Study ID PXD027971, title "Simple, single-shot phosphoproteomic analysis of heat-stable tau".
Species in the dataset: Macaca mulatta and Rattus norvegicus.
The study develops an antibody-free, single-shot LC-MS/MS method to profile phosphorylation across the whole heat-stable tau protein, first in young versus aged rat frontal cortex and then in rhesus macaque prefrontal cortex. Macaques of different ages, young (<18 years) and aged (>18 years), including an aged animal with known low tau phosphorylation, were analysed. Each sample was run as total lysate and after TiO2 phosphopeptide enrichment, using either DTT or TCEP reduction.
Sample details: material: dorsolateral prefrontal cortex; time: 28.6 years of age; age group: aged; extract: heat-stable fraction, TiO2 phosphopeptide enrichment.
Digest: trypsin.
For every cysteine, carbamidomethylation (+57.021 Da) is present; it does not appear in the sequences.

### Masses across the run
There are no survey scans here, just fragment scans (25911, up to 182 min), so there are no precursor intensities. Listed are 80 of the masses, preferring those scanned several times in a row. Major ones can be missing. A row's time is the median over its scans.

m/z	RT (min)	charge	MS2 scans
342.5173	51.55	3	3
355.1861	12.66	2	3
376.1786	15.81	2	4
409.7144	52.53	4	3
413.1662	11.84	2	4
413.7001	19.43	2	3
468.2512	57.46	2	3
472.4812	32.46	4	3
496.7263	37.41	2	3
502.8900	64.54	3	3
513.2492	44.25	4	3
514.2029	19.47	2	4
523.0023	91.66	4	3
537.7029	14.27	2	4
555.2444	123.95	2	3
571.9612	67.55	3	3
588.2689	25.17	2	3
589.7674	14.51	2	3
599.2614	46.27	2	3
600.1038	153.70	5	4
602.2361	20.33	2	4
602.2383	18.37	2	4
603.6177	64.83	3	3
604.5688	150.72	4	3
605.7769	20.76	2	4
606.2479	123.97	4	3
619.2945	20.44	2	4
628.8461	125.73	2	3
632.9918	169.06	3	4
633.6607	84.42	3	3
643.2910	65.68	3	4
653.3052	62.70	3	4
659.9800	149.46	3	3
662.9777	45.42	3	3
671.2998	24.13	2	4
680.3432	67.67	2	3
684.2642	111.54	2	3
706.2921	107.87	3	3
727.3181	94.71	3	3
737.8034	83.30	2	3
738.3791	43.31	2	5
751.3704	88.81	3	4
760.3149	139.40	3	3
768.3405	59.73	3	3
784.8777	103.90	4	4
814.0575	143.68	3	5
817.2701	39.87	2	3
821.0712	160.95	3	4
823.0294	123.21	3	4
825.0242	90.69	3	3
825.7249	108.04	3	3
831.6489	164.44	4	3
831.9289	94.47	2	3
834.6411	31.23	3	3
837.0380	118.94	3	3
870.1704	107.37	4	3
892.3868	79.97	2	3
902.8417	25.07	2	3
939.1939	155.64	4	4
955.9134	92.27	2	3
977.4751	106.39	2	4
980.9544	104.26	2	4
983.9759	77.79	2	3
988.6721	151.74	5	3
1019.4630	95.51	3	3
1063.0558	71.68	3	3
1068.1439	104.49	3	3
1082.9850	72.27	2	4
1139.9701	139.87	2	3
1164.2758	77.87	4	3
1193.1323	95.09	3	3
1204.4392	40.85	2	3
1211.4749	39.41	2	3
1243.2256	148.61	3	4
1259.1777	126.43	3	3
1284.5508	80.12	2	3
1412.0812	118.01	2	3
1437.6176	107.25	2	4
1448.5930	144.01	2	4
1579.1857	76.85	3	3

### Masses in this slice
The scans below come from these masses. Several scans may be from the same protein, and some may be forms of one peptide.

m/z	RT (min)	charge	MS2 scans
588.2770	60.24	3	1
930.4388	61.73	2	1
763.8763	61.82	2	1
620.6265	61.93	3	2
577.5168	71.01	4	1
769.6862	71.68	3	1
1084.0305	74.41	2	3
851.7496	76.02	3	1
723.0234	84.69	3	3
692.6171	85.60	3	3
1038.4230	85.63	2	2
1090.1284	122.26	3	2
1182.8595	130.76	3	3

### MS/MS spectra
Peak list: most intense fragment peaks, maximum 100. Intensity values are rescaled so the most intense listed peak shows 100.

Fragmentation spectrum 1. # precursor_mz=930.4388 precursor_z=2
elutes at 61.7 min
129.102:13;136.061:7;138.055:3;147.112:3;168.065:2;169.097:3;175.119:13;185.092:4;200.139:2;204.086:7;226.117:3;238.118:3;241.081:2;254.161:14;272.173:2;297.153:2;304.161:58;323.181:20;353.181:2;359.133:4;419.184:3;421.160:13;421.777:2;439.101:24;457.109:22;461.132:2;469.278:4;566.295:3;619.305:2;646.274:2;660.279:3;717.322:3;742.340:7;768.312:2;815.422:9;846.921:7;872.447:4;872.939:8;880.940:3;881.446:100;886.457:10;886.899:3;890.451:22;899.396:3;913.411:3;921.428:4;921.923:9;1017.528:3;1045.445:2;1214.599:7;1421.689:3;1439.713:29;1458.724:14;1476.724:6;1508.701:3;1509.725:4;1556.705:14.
Peptide: PRS[Phospho]PQAQEAPVSIDER, probability 99%
Identified fragments: {"precursor-H3PO4 2+": 881.446, "y_2": 304.161, "y_13": 1439.713, "b_3-H3PO4": 323.181, "b_2": 254.161, "b_14": 1556.705, "b_14-H3PO4": 1458.724, "y_1": 175.119, "b_3": 421.160, "y_8": 886.457, "y_7": 815.422, "precursor-NH3 2+": 921.923, "y_11": 1214.599, "precursor-H2O 2+": 921.428, "y_13-H2O": 1421.689, "int(PQ)": 226.117, "int(AP)": 169.097, "y_3": 419.184, "b_9": 1045.445, "b_5": 646.274, "y_5": 619.305, "int(PQA)": 297.153}

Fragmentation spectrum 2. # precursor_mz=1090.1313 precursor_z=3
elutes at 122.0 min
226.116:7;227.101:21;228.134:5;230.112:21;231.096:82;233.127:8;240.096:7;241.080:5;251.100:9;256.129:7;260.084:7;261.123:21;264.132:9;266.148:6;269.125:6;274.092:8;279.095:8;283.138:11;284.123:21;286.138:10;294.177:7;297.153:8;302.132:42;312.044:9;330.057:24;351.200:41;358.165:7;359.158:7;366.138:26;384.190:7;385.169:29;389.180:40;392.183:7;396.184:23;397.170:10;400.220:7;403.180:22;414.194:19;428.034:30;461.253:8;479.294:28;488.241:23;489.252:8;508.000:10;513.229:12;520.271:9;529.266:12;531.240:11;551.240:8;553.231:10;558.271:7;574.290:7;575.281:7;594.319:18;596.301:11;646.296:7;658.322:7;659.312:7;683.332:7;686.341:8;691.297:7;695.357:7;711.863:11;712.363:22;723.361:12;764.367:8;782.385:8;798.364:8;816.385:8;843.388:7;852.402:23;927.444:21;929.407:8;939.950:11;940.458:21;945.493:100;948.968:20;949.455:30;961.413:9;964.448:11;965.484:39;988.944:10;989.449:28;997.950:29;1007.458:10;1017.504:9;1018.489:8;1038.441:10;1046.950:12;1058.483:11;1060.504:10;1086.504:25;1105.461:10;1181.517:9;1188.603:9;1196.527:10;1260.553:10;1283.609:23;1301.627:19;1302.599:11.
Peptide: TEATQGLDYVPS[Phospho]AGT[Phospho]IS[Phospho]PTSSLEEDKGFK, probability 10%; TEATQGLDYVPSAGTIS[Phospho]PT[Phospho]SS[Phospho]LEEDKGFK, probability 10%; TEATQGLDYVPS[Phospho]AGTIS[Phospho]PTSS[Phospho]LEEDKGFK, probability 10%; TEATQGLDYVPS[Phospho]AGTIS[Phospho]PT[Phospho]SSLEEDKGFK, probability 10%
Identified fragments for the leading candidate: {"b_2": 231.096, "b_3": 302.132, "y_3": 351.200, "y_8": 965.484, "b_4-H2O": 385.169, "y_4": 479.294, "y_7": 852.402, "b_4": 403.180, "b_3-H2O": 284.123, "int(QGLD)": 414.194, "y_5": 594.319, "y_6": 723.361, "b_5-H2O": 513.229, "b_5": 531.240, "int(GLD)": 286.138, "b_9-H2O": 961.413, "b_8-H2O": 798.364, "b_7-H2O": 683.332, "y_2": 294.177}

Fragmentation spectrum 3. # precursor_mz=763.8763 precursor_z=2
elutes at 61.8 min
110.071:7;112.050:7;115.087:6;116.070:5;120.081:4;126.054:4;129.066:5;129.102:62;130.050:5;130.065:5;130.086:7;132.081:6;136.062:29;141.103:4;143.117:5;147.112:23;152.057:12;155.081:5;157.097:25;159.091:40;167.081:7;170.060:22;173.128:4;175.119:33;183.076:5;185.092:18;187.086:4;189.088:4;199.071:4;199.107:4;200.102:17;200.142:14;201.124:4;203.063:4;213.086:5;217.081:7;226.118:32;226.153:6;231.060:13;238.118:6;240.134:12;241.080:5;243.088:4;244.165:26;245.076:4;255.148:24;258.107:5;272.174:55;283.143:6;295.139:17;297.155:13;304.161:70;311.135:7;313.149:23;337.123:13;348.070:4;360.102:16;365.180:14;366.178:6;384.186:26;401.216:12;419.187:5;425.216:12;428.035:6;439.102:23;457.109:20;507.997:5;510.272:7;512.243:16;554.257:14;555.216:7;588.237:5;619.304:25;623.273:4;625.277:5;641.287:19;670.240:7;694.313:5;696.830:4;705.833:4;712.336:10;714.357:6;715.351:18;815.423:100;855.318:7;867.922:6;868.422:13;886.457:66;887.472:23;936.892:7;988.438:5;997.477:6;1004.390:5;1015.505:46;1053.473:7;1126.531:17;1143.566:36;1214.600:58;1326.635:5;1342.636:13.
Compared with scan 1, the neutral mass is about 333.12 Da lighter. Recurring here: scan 1's y_1, y_2, y_3, y_5, y_7, y_8 and y_11. Moved by the same mass: that scan's b_5 to 313.149 (b_3 here).
Peptide: SPQAQEAPVSIDER, probability 99%
Identified fragments: {"y_7": 815.423, "y_2": 304.161, "y_8": 886.457, "y_11": 1214.600, "y_9": 1015.505, "y_10": 1143.566, "y_1": 175.119, "int(PQ)": 226.118, "b_4": 384.186, "a_2": 157.097, "y_5": 619.304, "b_3": 313.149, "b_6": 641.287, "b_2": 185.092, "int(QA)": 200.102, "b_3-H2O": 295.139, "y_10-NH3": 1126.531, "b_5": 512.243, "int(PQAQE)": 554.257, "int(PQA)": 297.155, "int(PQAQ)": 425.216, "int(DE-CO)": 217.081, "b_2-H2O": 167.081, "b_4-H2O": 366.178, "int(QE)": 258.107, "y_3": 419.187, "b_7-H2O": 694.313, "b_6-H2O": 623.273, "int(DE)": 245.076, "int(SI-CO)": 173.128, "int(SI)": 201.124}

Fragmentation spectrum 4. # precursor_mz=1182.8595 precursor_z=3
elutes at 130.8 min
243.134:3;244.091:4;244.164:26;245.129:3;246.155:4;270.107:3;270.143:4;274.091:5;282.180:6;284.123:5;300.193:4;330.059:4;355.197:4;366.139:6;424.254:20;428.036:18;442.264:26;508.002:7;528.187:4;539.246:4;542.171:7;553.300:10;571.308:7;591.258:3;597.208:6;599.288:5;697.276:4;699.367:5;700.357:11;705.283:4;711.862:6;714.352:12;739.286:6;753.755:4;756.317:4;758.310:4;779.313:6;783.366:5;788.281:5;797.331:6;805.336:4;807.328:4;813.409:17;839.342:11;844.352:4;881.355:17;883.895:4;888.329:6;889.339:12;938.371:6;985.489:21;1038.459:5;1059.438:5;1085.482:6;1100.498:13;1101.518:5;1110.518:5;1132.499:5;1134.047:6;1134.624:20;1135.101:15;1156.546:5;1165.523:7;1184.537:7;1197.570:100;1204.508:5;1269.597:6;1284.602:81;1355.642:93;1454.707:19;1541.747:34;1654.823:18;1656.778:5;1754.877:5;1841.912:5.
Peptide: YPDRS[Phospho]LS[Phospho]PDDAESLSVLSVASPDTANQEPTPK, probability 75%; YPDRS[Phospho]LSPDDAES[Phospho]LSVLSVASPDTANQEPTPK, probability 5%; YPDRS[Phospho]LSPDDAESLS[Phospho]VLSVASPDTANQEPTPK, probability 5%
Identified fragments for the leading candidate: {"y_11": 1197.570, "y_13": 1355.642, "y_12": 1284.602, "y_15": 1541.747, "y_2": 244.164, "y_4": 442.264, "y_9": 985.489, "y_4-H2O": 424.254, "y_14": 1454.707, "y_16": 1654.823, "y_7": 813.409, "b_7-H3PO4": 881.355, "b_6-H3PO4": 714.352, "y_5-H2O": 553.300, "y_5": 571.308, "b_15-H2O 2+": 888.329, "int(LSV-H2O)": 282.180, "y_11 2+": 599.288, "y_6": 699.367, "int(VASP)": 355.197, "int(LSV)": 300.193, "b_12 2+": 753.755}

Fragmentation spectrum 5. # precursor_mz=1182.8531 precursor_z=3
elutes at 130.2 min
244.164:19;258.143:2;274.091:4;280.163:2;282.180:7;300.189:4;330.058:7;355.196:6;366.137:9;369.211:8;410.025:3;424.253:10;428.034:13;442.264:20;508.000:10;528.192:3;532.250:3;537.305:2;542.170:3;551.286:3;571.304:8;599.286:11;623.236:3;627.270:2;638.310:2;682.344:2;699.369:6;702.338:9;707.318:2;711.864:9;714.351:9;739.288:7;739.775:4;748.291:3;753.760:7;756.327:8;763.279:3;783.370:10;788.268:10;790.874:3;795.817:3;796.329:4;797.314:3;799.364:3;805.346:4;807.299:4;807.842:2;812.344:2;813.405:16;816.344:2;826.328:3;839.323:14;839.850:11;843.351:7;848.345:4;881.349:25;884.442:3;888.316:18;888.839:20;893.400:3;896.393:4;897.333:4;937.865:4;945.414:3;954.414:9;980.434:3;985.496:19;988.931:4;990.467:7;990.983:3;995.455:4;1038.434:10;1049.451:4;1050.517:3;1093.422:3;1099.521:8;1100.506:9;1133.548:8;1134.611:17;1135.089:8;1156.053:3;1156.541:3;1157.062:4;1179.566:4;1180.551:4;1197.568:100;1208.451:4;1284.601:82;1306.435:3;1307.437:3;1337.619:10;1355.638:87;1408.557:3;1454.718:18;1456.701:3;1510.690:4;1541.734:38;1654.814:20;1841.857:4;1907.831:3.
Peptide: YPDRS[Phospho]LS[Phospho]PDDAESLSVLSVASPDTANQEPTPK, probability 99%
Identified fragments: {"y_11": 1197.568, "y_13": 1355.638, "y_12": 1284.601, "y_15": 1541.734, "b_7-H3PO4": 881.349, "y_16": 1654.814, "y_4": 442.264, "y_9": 985.496, "y_2": 244.164, "y_14": 1454.718, "y_7": 813.405, "y_11 2+": 599.286, "y_4-H2O": 424.253, "b_13-H2O 2+": 788.268, "y_13-H2O": 1337.619, "b_17-H3PO4 2+": 954.414, "y_10": 1100.506, "b_6-H3PO4": 714.351, "y_5": 571.304, "b_12 2+": 753.760, "int(LSV-H2O)": 282.180, "int(VASP)": 355.196, "y_6": 699.369, "b_15-H3PO4 2+": 848.345, "y_11-H2O": 1179.566, "int(LSV)": 300.189, "y_11-NH3": 1180.551, "b_15 2+": 897.333, "b_16-H2O 2+": 937.865, "b_10-H3PO4": 1208.451, "b_10 isotope": 1307.437, "b_13-H3PO4 2+": 748.291, "y_8": 884.442, "b_17-H3PO4": 1907.831, "b_10": 1306.435, "b_9-H3PO4": 1093.422, "b_4": 532.250, "int(PDDAE)": 528.192, "y_6-NH3": 682.344, "int(SVA)": 258.143, "int(PDTANQ)": 627.270}

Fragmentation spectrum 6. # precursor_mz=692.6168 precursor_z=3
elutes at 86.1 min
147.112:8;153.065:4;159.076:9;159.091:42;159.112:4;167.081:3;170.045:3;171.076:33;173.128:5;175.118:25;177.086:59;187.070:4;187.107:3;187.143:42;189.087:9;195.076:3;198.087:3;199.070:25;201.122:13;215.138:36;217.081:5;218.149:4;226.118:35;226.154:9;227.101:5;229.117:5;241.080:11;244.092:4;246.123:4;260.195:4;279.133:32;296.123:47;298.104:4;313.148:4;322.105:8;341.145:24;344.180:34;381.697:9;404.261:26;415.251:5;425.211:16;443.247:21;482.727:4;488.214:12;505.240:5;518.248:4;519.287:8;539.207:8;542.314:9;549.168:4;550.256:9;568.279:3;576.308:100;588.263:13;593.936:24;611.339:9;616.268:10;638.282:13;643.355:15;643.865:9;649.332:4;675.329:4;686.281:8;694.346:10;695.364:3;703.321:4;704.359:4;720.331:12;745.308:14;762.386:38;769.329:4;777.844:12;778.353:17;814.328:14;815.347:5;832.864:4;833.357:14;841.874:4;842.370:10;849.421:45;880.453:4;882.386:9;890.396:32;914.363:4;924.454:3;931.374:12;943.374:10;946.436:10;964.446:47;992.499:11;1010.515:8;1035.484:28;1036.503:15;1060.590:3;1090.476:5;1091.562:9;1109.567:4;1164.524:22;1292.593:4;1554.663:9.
Peptide: S[Phospho]EPQDFQEADSWGDTKR, probability 99%
Identified fragments: {"y_5": 576.308, "y_8": 964.446, "b_3-H3PO4": 296.123, "y_7": 849.421, "W immonium": 159.091, "y_6": 762.386, "int(PQ)": 226.118, "y_15 2+": 890.396, "y_9": 1035.484, "y_3": 404.261, "b_2-H3PO4": 199.070, "y_1": 175.118, "int(PQD)": 341.145, "y_15 3+": 593.936, "y_10": 1164.524, "y_7 2+": 425.211, "int(PQDFQE)": 745.308, "y_14-NH3 2+": 833.357, "b_7-H3PO4": 814.328, "y_11-NH3 2+": 638.282, "int(PQDF)": 488.214, "y_12 2+": 720.331, "y_13 2+": 777.844, "int(PQDFQ)": 616.268, "b_8-H3PO4": 943.374, "y_8-H2O": 946.436, "int(AD-CO)": 159.076, "y_6 2+": 381.697, "int(DT-CO)": 189.087, "b_6-H3PO4": 686.281, "y_4": 519.287, "b_5-H3PO4": 539.207, "int(DT)": 217.081, "int(EP)": 227.101, "y_11": 1292.593, "y_13-NH3 2+": 769.329, "int(QD)": 244.092, "y_14 2+": 841.874, "y_9 2+": 518.248, "y_8 2+": 482.727, "int(AD)": 187.070, "y_14-H2O 2+": 832.864}

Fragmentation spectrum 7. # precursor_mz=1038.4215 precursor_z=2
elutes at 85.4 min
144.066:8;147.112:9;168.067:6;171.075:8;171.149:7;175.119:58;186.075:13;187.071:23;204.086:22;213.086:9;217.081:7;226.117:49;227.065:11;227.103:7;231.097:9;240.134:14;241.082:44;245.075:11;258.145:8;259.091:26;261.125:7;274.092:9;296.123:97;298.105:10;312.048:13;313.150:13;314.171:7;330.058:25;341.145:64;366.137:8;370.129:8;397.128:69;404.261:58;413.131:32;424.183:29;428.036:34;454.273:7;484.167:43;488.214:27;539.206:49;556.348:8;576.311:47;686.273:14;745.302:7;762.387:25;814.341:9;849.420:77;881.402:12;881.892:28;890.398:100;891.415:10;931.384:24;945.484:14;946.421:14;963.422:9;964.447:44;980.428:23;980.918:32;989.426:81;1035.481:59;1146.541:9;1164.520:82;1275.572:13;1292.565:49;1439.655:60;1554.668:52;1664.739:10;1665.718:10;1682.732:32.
Same neutral mass as scan 6, at another charge. The peaks in common include that scan's y_3, y_5, y_6, y_7, y_8, y_9, y_10 and y_15 2+.
Peptide: S[Phospho]EPQDFQEADSWGDTKR, probability 99%
Identified fragments: {"y_15 2+": 890.398, "b_3-H3PO4": 296.123, "y_10": 1164.520, "precursor-H3PO4 2+": 989.426, "y_7": 849.420, "int(PQD)": 341.145, "y_12": 1439.655, "y_9": 1035.481, "y_1": 175.119, "y_3": 404.261, "y_13": 1554.668, "int(PQ)": 226.117, "b_5-H3PO4": 539.206, "y_5": 576.311, "y_8": 964.447, "y_14": 1682.732, "b_4-H3PO4": 424.183, "y_15-NH3 2+": 881.892, "int(PQDF)": 488.214, "y_6": 762.387, "int(AD)": 187.071, "b_6-H3PO4": 686.273, "y_15-H2O 2+": 881.402, "y_14-H2O": 1664.739, "y_14-NH3": 1665.718, "b_7-H3PO4": 814.341, "int(DT)": 217.081, "int(EP)": 227.103}

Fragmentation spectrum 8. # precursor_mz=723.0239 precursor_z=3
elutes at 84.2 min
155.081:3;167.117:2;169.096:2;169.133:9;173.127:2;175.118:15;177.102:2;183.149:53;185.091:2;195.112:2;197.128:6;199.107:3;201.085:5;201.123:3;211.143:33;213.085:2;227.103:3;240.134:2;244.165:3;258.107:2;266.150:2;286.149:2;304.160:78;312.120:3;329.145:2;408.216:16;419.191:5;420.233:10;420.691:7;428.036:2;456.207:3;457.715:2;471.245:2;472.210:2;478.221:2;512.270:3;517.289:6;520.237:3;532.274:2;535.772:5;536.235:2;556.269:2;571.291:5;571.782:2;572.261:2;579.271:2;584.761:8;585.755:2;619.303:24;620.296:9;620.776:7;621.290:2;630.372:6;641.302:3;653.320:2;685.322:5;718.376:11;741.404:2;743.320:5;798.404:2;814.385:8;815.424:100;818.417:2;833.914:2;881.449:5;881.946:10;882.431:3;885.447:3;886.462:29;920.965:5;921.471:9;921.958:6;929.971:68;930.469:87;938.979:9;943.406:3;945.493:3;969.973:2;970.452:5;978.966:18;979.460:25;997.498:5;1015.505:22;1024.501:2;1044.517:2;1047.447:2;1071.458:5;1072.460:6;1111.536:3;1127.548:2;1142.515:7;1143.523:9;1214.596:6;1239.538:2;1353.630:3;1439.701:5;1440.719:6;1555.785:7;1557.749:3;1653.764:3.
Against scan 1, this peptide measures about 307.19 Da heavier. Shared peaks include scan 1's y_1, y_2, y_3, y_5, y_7, y_8, y_11 and y_13.
Peptide: LPPPRS[Phospho]PQAQEAPVSIDER, probability 99%
Identified fragments: {"y_7": 815.424, "y_17-H3PO4 2+ isotope": 930.469, "y_2": 304.160, "y_17-H3PO4 2+": 929.971, "a_2": 183.149, "b_2": 211.143, "y_8": 886.462, "y_17 2+ isotope": 979.460, "y_5": 619.303, "y_9": 1015.505, "y_17 2+": 978.966, "y_7 2+": 408.216, "y_1": 175.118, "y_6": 718.376, "y_16-H3PO4 2+ isotope": 881.946, "int(PV-CO)": 169.133, "int(PV)": 197.128, "b_6-H3PO4": 630.372, "y_11": 1214.596, "y_16-H3PO4 2+": 881.449, "y_17-NH3 2+": 970.452, "y_13": 1439.701, "y_18 3+": 685.322, "int(PPRS[Phospho]PQ)": 743.320, "y_9-H2O": 997.498, "int(EA)": 201.085, "y_3": 419.191, "int(PVSID)": 512.270, "b_11 2+": 641.302, "int(SI)": 201.123, "y_4": 532.274, "int(SI-CO)": 173.127, "int(PP)": 195.112, "b_9": 1024.501, "int(AP)": 169.096, "y_2-H2O": 286.149, "int(QE)": 258.107, "int(AQE)": 329.145, "int(PP-CO)": 167.117, "y_7-NH3": 798.404}

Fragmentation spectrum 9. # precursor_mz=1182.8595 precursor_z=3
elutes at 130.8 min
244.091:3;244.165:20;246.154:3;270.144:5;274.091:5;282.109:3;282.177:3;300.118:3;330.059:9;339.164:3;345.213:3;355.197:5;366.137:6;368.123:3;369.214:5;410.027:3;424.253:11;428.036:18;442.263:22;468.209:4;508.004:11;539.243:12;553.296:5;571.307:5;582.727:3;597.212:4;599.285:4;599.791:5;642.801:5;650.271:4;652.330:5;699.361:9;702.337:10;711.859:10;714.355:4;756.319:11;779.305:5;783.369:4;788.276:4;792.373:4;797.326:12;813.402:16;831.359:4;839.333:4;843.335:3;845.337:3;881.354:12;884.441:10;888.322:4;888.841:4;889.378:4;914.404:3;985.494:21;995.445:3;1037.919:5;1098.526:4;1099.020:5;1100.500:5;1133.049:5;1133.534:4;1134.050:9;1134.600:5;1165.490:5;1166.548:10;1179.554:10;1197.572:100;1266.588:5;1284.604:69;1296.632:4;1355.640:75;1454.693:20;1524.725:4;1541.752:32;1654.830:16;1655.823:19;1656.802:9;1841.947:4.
The same precursor as scan 5. Shared peaks include scan 5's y_10, y_11, y_11 2+, y_12, y_13, y_14, y_15 and y_16.
Peptide: YPDRS[Phospho]LS[Phospho]PDDAESLSVLSVASPDTANQEPTPK, probability 50%; YPDRS[Phospho]LSPDDAES[Phospho]LSVLSVASPDTANQEPTPK, probability 15%; YPDRSLS[Phospho]PDDAES[Phospho]LSVLSVASPDTANQEPTPK, probability 10%; YPDRS[Phospho]LSPDDAESLS[Phospho]VLSVASPDTANQEPTPK, probability 10%
Identified fragments for the leading candidate: {"y_11": 1197.572, "y_13": 1355.640, "y_12": 1284.604, "y_15": 1541.752, "y_4": 442.263, "y_9": 985.494, "y_2": 244.165, "y_14": 1454.693, "y_16 isotope": 1655.823, "y_16": 1654.830, "y_7": 813.402, "b_7-H3PO4": 881.354, "y_4-H2O": 424.253, "y_8": 884.441, "y_11-H2O": 1179.554, "y_6": 699.361, "y_12-H2O": 1266.588, "y_5-H2O": 553.296, "y_12 2+": 642.801, "int(VASP)": 355.197, "y_10": 1100.500, "y_5": 571.307, "b_18-H2O 2+": 1037.919, "y_11 2+ isotope": 599.791, "b_15-H2O 2+": 888.322, "y_15-NH3": 1524.725, "y_11 2+": 599.285, "b_15-NH3 2+": 888.841, "b_13-H2O 2+": 788.276, "b_6-H3PO4": 714.355, "y_3": 345.213, "int(SPD)": 300.118, "int(SPD-H2O)": 282.109}

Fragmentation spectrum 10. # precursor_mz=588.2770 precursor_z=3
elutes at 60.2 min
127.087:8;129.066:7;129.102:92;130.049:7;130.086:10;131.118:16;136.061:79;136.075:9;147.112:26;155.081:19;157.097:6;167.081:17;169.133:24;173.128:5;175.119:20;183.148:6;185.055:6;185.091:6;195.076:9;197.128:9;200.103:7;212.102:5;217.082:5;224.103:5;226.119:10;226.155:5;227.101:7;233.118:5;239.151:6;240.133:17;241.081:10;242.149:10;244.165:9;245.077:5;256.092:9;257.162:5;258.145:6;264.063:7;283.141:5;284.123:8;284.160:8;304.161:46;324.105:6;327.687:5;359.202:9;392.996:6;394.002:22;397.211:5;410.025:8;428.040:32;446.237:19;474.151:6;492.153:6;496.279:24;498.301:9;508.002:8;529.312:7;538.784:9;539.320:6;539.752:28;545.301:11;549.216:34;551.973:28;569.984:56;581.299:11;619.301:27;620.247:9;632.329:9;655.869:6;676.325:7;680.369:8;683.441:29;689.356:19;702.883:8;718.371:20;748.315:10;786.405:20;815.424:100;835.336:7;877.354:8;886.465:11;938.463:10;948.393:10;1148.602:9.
Against scan 1, this peptide measures about 97.05 Da lighter. The peaks in common include scan 1's y_1, y_2, y_5, y_7 and y_8. Moved by the same mass: that scan's b_3 to 324.105 (b_2 here), b_5 to 549.216 (b_4 here), b_9 to 948.393 (b_8 here).
Peptide: RS[Phospho]PQAQEAPVSIDER, probability 99%
Identified fragments: {"y_7": 815.424, "y_2": 304.161, "b_4": 549.216, "y_5": 619.301, "y_6": 718.371, "y_1": 175.119, "y_8": 886.465, "b_6": 748.315, "b_8": 948.393, "b_5": 620.247, "int(PVS)": 284.160, "b_7": 877.354, "b_2": 324.105}

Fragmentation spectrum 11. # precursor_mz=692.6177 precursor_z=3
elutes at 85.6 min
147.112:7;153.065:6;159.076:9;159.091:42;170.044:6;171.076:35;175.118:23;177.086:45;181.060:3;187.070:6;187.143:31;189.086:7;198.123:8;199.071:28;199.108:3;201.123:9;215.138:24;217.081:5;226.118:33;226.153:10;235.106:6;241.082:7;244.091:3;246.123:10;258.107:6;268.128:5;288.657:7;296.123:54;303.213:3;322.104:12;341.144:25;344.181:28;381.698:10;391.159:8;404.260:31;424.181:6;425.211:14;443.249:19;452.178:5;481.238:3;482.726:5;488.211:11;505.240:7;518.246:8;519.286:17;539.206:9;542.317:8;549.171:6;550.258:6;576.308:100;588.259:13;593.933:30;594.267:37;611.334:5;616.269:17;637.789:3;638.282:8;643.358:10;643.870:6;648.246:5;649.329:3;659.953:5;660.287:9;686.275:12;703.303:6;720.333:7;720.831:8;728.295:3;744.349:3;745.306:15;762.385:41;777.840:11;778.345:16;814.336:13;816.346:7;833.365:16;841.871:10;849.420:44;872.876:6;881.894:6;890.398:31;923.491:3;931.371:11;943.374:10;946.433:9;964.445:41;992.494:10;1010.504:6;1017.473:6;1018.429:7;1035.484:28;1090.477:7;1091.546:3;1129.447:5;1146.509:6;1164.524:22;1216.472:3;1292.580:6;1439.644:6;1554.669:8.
Same precursor as scan 6. Recurring here: that scan's y_9 2+, y_10, y_11, y_12 2+, y_13 2+, y_14 2+, y_15 2+ and y_15 3+.
Peptide: S[Phospho]EPQDFQEADSWGDTKR, probability 99%
Identified fragments: {"y_5": 576.308, "b_3-H3PO4": 296.123, "y_7": 849.420, "W immonium": 159.091, "y_6": 762.385, "y_8": 964.445, "y_15 3+ isotope": 594.267, "int(PQ)": 226.118, "y_15 2+": 890.398, "y_3": 404.260, "y_15 3+": 593.933, "y_9": 1035.484, "b_2-H3PO4": 199.071, "int(PQD)": 341.144, "y_1": 175.118, "y_10": 1164.524, "int(PQDFQ)": 616.269, "y_4": 519.286, "y_14-NH3 2+": 833.365, "y_13 2+ isotope": 778.345, "y_7 2+": 425.211, "b_7-H3PO4": 814.336, "b_6-H3PO4": 686.275, "y_13 2+": 777.840, "int(PQDF)": 488.211, "b_8-H3PO4": 943.374, "y_14 2+": 841.871, "y_6 2+": 381.698, "y_8-H2O": 946.433, "int(AD-CO)": 159.076, "precursor-H3PO4 3+ isotope": 660.287, "b_5-H3PO4": 539.206, "y_13": 1554.669, "y_11-NH3 2+": 638.282, "y_12 2+ isotope": 720.831, "int(QDF)": 391.159, "y_9 2+": 518.246, "int(PQ-CO)": 198.123, "y_12 2+": 720.333, "int(DT-CO)": 189.086, "y_5 2+": 288.657, "y_12": 1439.644, "y_9-H2O": 1017.473, "y_11": 1292.580, "b_4-H3PO4": 424.181, "int(QE)": 258.107, "int(AD)": 187.070, "y_10-H2O": 1146.509, "b_10-H3PO4": 1129.447, "y_8 2+": 482.726, "int(DT)": 217.081, "precursor-H3PO4 3+": 659.953, "y_11-H2O 2+": 637.789, "y_2": 303.213, "int(QD)": 244.091, "b_11-H3PO4": 1216.472}

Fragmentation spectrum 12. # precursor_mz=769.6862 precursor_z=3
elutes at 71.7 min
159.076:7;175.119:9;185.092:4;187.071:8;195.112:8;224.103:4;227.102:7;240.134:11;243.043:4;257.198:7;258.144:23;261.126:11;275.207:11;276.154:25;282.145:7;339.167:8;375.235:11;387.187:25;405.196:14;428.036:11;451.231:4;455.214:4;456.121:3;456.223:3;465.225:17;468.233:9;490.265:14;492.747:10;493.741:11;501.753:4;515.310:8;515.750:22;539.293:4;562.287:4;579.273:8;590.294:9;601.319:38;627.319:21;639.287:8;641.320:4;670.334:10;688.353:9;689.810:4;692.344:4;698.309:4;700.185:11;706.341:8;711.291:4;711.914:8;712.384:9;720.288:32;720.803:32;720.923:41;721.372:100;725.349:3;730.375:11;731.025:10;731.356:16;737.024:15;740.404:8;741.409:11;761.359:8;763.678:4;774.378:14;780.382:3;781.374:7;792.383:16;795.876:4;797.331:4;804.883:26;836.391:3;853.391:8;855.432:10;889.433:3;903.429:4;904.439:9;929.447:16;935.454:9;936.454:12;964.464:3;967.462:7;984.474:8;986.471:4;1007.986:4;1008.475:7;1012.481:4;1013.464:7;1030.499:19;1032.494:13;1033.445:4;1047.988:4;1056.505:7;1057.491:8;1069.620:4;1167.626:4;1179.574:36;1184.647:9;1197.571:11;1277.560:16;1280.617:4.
Peptide: PPSGPPSATHTPFHQS[Phospho]PVEEK, probability 99%
Identified fragments: {"y_5": 601.319, "y_10-H3PO4": 1179.574, "b_16-H3PO4 2+": 804.883, "y_3-H2O": 387.187, "y_2": 276.154, "y_2-H2O": 258.144, "b_11 2+": 515.750, "b_11": 1030.499, "b_10 2+": 465.225, "b_9": 792.383, "b_10": 929.447, "y_10": 1277.560, "precursor-H3PO4 3+": 737.024, "b_9-H2O": 774.378, "y_3": 405.196, "y_6-H3PO4": 670.334, "y_8-H3PO4 2+": 468.233, "y_8-H3PO4": 935.454, "y_10-H3PO4 2+": 590.294, "y_10 2+": 639.287, "b_14 2+": 706.341, "b_2": 195.112, "b_15-H2O 2+": 761.359, "b_4": 339.167, "y_20-H3PO4 2+": 1056.505, "b_3": 282.145, "b_19-H3PO4 2+": 967.462, "int(SA)": 159.076, "y_18 2+": 1013.464, "y_11-H3PO4": 1280.617, "precursor-H2O 3+": 763.678, "y_8": 1033.445, "y_19-H3PO4 2+": 1007.986, "y_19-H2O 2+": 1047.988, "y_11 2+": 689.810, "int(PS)": 185.092, "int(PVEE)": 455.214, "b_11-H2O": 1012.481, "b_10-H2O 2+": 456.223, "y_18-H3PO4 2+": 964.464}

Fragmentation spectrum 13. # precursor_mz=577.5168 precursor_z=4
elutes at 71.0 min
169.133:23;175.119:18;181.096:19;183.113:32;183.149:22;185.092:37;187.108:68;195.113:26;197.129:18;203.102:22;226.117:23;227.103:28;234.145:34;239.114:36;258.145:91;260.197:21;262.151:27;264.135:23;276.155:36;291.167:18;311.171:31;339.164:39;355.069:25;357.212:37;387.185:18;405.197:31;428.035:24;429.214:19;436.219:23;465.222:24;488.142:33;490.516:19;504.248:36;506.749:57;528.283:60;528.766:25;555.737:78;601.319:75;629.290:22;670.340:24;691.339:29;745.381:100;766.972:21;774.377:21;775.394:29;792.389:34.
Same neutral mass as scan 12, at another charge. The peaks in common include that scan's b_2, b_4, b_9, b_10 2+, y_2, y_3 and y_5.
Peptide: PPSGPPSATHTPFHQS[Phospho]PVEEK, probability 85%; PPSGPPSATHT[Phospho]PFHQSPVEEK, probability 10%
Identified fragments for the leading candidate: {"y_2-H2O": 258.145, "y_5": 601.319, "b_11-H2O 2+": 506.749, "b_4": 339.164, "y_2": 276.155, "b_9": 792.389, "a_4": 311.171, "y_3": 405.197, "b_8": 691.339, "b_2": 195.113, "y_6-H3PO4": 670.340, "b_10 2+": 465.222, "b_3-H2O": 264.135, "b_5": 436.219, "y_3 2+": 203.102, "b_9-H2O": 774.377, "y_3-H2O": 387.185}

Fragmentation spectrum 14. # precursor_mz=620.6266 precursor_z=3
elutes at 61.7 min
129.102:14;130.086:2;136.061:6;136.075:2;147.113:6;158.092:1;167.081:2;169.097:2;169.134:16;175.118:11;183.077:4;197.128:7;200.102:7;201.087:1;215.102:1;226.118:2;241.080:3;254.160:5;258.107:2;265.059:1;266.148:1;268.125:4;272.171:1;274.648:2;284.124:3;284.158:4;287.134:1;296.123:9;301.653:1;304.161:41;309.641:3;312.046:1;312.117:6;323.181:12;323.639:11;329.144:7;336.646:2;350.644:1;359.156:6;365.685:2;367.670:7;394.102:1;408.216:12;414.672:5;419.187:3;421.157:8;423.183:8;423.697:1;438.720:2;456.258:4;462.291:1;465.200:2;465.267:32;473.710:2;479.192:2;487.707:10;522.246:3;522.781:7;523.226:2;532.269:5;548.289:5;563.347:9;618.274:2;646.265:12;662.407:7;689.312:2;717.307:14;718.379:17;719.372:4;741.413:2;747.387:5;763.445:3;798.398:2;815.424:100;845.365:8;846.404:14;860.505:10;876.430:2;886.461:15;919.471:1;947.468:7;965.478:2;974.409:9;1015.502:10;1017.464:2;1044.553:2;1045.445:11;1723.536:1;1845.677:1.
Same neutral mass as scan 1, in a different charge state and at about the same time. Shared peaks include that scan's b_3, b_5, b_9, y_1, y_2, y_3, y_7 and y_8.
Peptide: PRS[Phospho]PQAQEAPVSIDER, probability 99%
Identified fragments: {"y_7": 815.424, "y_2": 304.161, "y_6": 718.379, "int(PV-CO)": 169.134, "y_8": 886.461, "b_6": 717.307, "b_3-H3PO4": 323.181, "b_5": 646.265, "y_7 2+": 408.216, "b_9": 1045.445, "y_1": 175.118, "b_5 2+": 323.639, "b_8 2+": 487.707, "y_9": 1015.502, "b_8": 974.409, "b_7 2+": 423.183, "b_3": 421.157, "b_7": 845.365, "int(QA)": 200.102, "b_9-H3PO4": 947.468, "int(AQE)": 329.144, "int(PV)": 197.128, "b_6 2+": 359.156, "b_7-NH3 2+": 414.672, "b_2": 254.160, "b_5-H3PO4": 548.289, "y_4": 532.269, "b_7-H3PO4": 747.387, "int(PVS)": 284.158, "int(EA-H2O)": 183.077, "y_3": 419.187, "b_8-H3PO4 2+": 438.720, "a_5": 618.274, "int(AP)": 169.097, "y_7-NH3": 798.398, "a_6": 689.312, "int(QE)": 258.107, "b_5-H3PO4 2+": 274.648, "b_8-H3PO4": 876.430, "int(PQ)": 226.118, "b_9 2+": 523.226, "b_8-NH3 2+": 479.192, "b_6-NH3 2+": 350.644, "y_2-NH3": 287.134, "int(S[Phospho]P)": 265.059, "int(PVS-H2O)": 266.148, "y_1-NH3": 158.092, "int(EA)": 201.087}

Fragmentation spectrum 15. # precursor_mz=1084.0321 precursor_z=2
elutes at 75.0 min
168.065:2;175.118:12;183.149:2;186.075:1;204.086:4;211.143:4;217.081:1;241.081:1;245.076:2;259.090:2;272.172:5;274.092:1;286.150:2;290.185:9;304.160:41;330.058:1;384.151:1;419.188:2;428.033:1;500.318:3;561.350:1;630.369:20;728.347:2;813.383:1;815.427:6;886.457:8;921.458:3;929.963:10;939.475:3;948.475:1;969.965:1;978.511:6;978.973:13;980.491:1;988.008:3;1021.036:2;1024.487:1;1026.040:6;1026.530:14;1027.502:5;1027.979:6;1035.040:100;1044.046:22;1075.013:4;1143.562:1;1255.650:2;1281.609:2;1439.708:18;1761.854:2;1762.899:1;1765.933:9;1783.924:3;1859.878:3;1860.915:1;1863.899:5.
Same neutral mass as scan 8, at another charge, but 9 min earlier. Recurring here: scan 8's b_9, y_1, y_2, y_3, y_7, y_8, y_13 and y_17 2+.
Peptide: LPPPRS[Phospho]PQAQEAPVSIDER, probability 99%
Identified fragments: {"precursor-H3PO4 2+": 1035.040, "y_2": 304.160, "b_6-H3PO4": 630.369, "y_13": 1439.708, "y_17 2+": 978.973, "y_1": 175.118, "y_17-H3PO4 2+": 929.963, "b_17-H3PO4": 1765.933, "b_3-H2O": 290.185, "y_8": 886.457, "y_7": 815.427, "y_18-H3PO4 2+": 978.511, "b_17": 1863.899, "y_18 2+": 1027.502, "precursor-H2O 2+": 1075.013, "b_2": 211.143, "y_16": 1859.878, "y_2-H2O": 286.150, "b_11": 1281.609, "a_2": 183.149, "int(DE)": 245.076, "y_16-H3PO4": 1761.854, "y_3": 419.188, "b_6": 728.347, "b_5": 561.350, "y_10": 1143.562, "int(DE-CO)": 217.081, "b_9": 1024.487, "y_17-H2O 2+": 969.965}

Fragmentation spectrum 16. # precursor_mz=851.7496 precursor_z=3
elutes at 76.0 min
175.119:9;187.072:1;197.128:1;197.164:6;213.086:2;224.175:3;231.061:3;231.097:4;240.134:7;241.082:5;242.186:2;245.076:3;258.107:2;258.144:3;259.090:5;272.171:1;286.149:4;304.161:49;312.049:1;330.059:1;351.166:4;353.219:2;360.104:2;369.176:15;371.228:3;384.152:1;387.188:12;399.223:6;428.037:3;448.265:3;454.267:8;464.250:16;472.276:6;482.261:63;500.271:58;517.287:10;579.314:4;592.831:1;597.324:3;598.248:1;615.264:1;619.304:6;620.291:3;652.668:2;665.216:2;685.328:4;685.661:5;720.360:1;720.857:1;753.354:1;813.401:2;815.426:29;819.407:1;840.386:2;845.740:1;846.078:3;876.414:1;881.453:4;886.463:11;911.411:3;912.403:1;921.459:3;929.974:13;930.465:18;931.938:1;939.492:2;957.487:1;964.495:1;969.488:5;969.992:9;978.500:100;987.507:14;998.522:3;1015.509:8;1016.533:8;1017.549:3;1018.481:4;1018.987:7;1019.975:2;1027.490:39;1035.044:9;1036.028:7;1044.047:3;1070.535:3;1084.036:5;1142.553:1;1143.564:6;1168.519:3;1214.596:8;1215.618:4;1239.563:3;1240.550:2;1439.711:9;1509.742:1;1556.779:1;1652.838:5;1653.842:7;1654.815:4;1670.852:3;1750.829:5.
Compared with scan 8, the neutral mass is about 386.18 Da heavier. The peaks in common include that scan's y_1, y_2, y_5, y_7, y_8, y_9, y_11 and y_13. Moved by the same mass: that scan's b_2 to 597.324 (b_5 here).
Peptide: EEKLPPPRS[Phospho]PQAQEAPVSIDER, probability 99%
Identified fragments: {"y_18-H3PO4 2+": 978.500, "b_4-H2O": 482.261, "b_4": 500.271, "y_2": 304.161, "y_18 2+": 1027.490, "y_7": 815.426, "b_3-H2O": 369.176, "y_17-H3PO4 2+": 929.974, "b_3": 387.188, "y_8": 886.463, "y_13": 1439.711, "y_19-H3PO4 2+": 1035.044, "y_1": 175.119, "y_9": 1015.509, "y_11": 1214.596, "int(EK-H2O)": 240.134, "y_18-H2O 2+ isotope": 1018.987, "a_4": 472.276, "y_5": 619.304, "y_10": 1143.564, "b_2-H2O": 241.082, "y_19 2+": 1084.036, "b_2": 259.090, "a_2": 231.097, "y_16-H3PO4 2+": 881.453, "y_18-H2O 2+": 1018.481, "b_5-H2O": 579.314, "y_2-H2O": 286.149, "int(EK)": 258.144, "int(EKL)": 371.228, "int(DE)": 245.076, "b_5": 597.324, "precursor-NH3 3+": 846.078, "int(PPPR)": 448.265, "int(KL)": 242.186, "int(QE)": 258.107, "int(EKL-H2O)": 353.219, "int(PV)": 197.128, "precursor-H2O 3+": 845.740, "y_13 2+ isotope": 720.857, "int(PPPRS[Phospho])": 615.264, "y_13 2+": 720.360}

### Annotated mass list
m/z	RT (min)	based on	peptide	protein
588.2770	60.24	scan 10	RS[Phospho]PQAQEAPVSIDER	Microtubule associated protein 1A (G7MX09)
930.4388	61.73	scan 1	PRS[Phospho]PQAQEAPVSIDER	Microtubule associated protein 1A (G7MX09)
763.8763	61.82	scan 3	SPQAQEAPVSIDER	Microtubule associated protein 1A (G7MX09)
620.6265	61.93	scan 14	PRS[Phospho]PQAQEAPVSIDER	Microtubule associated protein 1A (G7MX09)
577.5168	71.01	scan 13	PPSGPPSATHTPFHQS[Phospho]PVEEK (site uncertain)	Microtubule associated protein 1A (G7MX09)
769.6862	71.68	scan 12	PPSGPPSATHTPFHQS[Phospho]PVEEK	Microtubule associated protein 1A (G7MX09)
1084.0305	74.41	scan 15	LPPPRS[Phospho]PQAQEAPVSIDER	Microtubule associated protein 1A (G7MX09)
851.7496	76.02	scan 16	EEKLPPPRS[Phospho]PQAQEAPVSIDER	Microtubule associated protein 1A (G7MX09)
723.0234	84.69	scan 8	LPPPRS[Phospho]PQAQEAPVSIDER	Microtubule associated protein 1A (G7MX09)
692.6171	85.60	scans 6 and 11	S[Phospho]EPQDFQEADSWGDTKR	Microtubule associated protein 1A (G7MX09)
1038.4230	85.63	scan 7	S[Phospho]EPQDFQEADSWGDTKR	Microtubule associated protein 1A (G7MX09)
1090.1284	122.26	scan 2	TEATQGLDYVPS[Phospho]AGT[Phospho]IS[Phospho]PTSSLEEDKGFK (only a guess)	Microtubule associated protein 1A (G7MX09), if the peptide is right
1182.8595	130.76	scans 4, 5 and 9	YPDRS[Phospho]LS[Phospho]PDDAESLSVLSVASPDTANQEPTPK	Microtubule associated protein 1A (G7MX09)

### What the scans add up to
- Scans 1, 3, 4, 5, 6, 7, 8, 9, 10, 11, 12, 13, 14, 15 and 16: 8 peptides of Microtubule associated protein 1A (EGK_17426, G7MX09). These scans cover residues 1236-1273, 1299-1320 and 1378-1409 of its 2992 residues. Scan 2 may belong here too.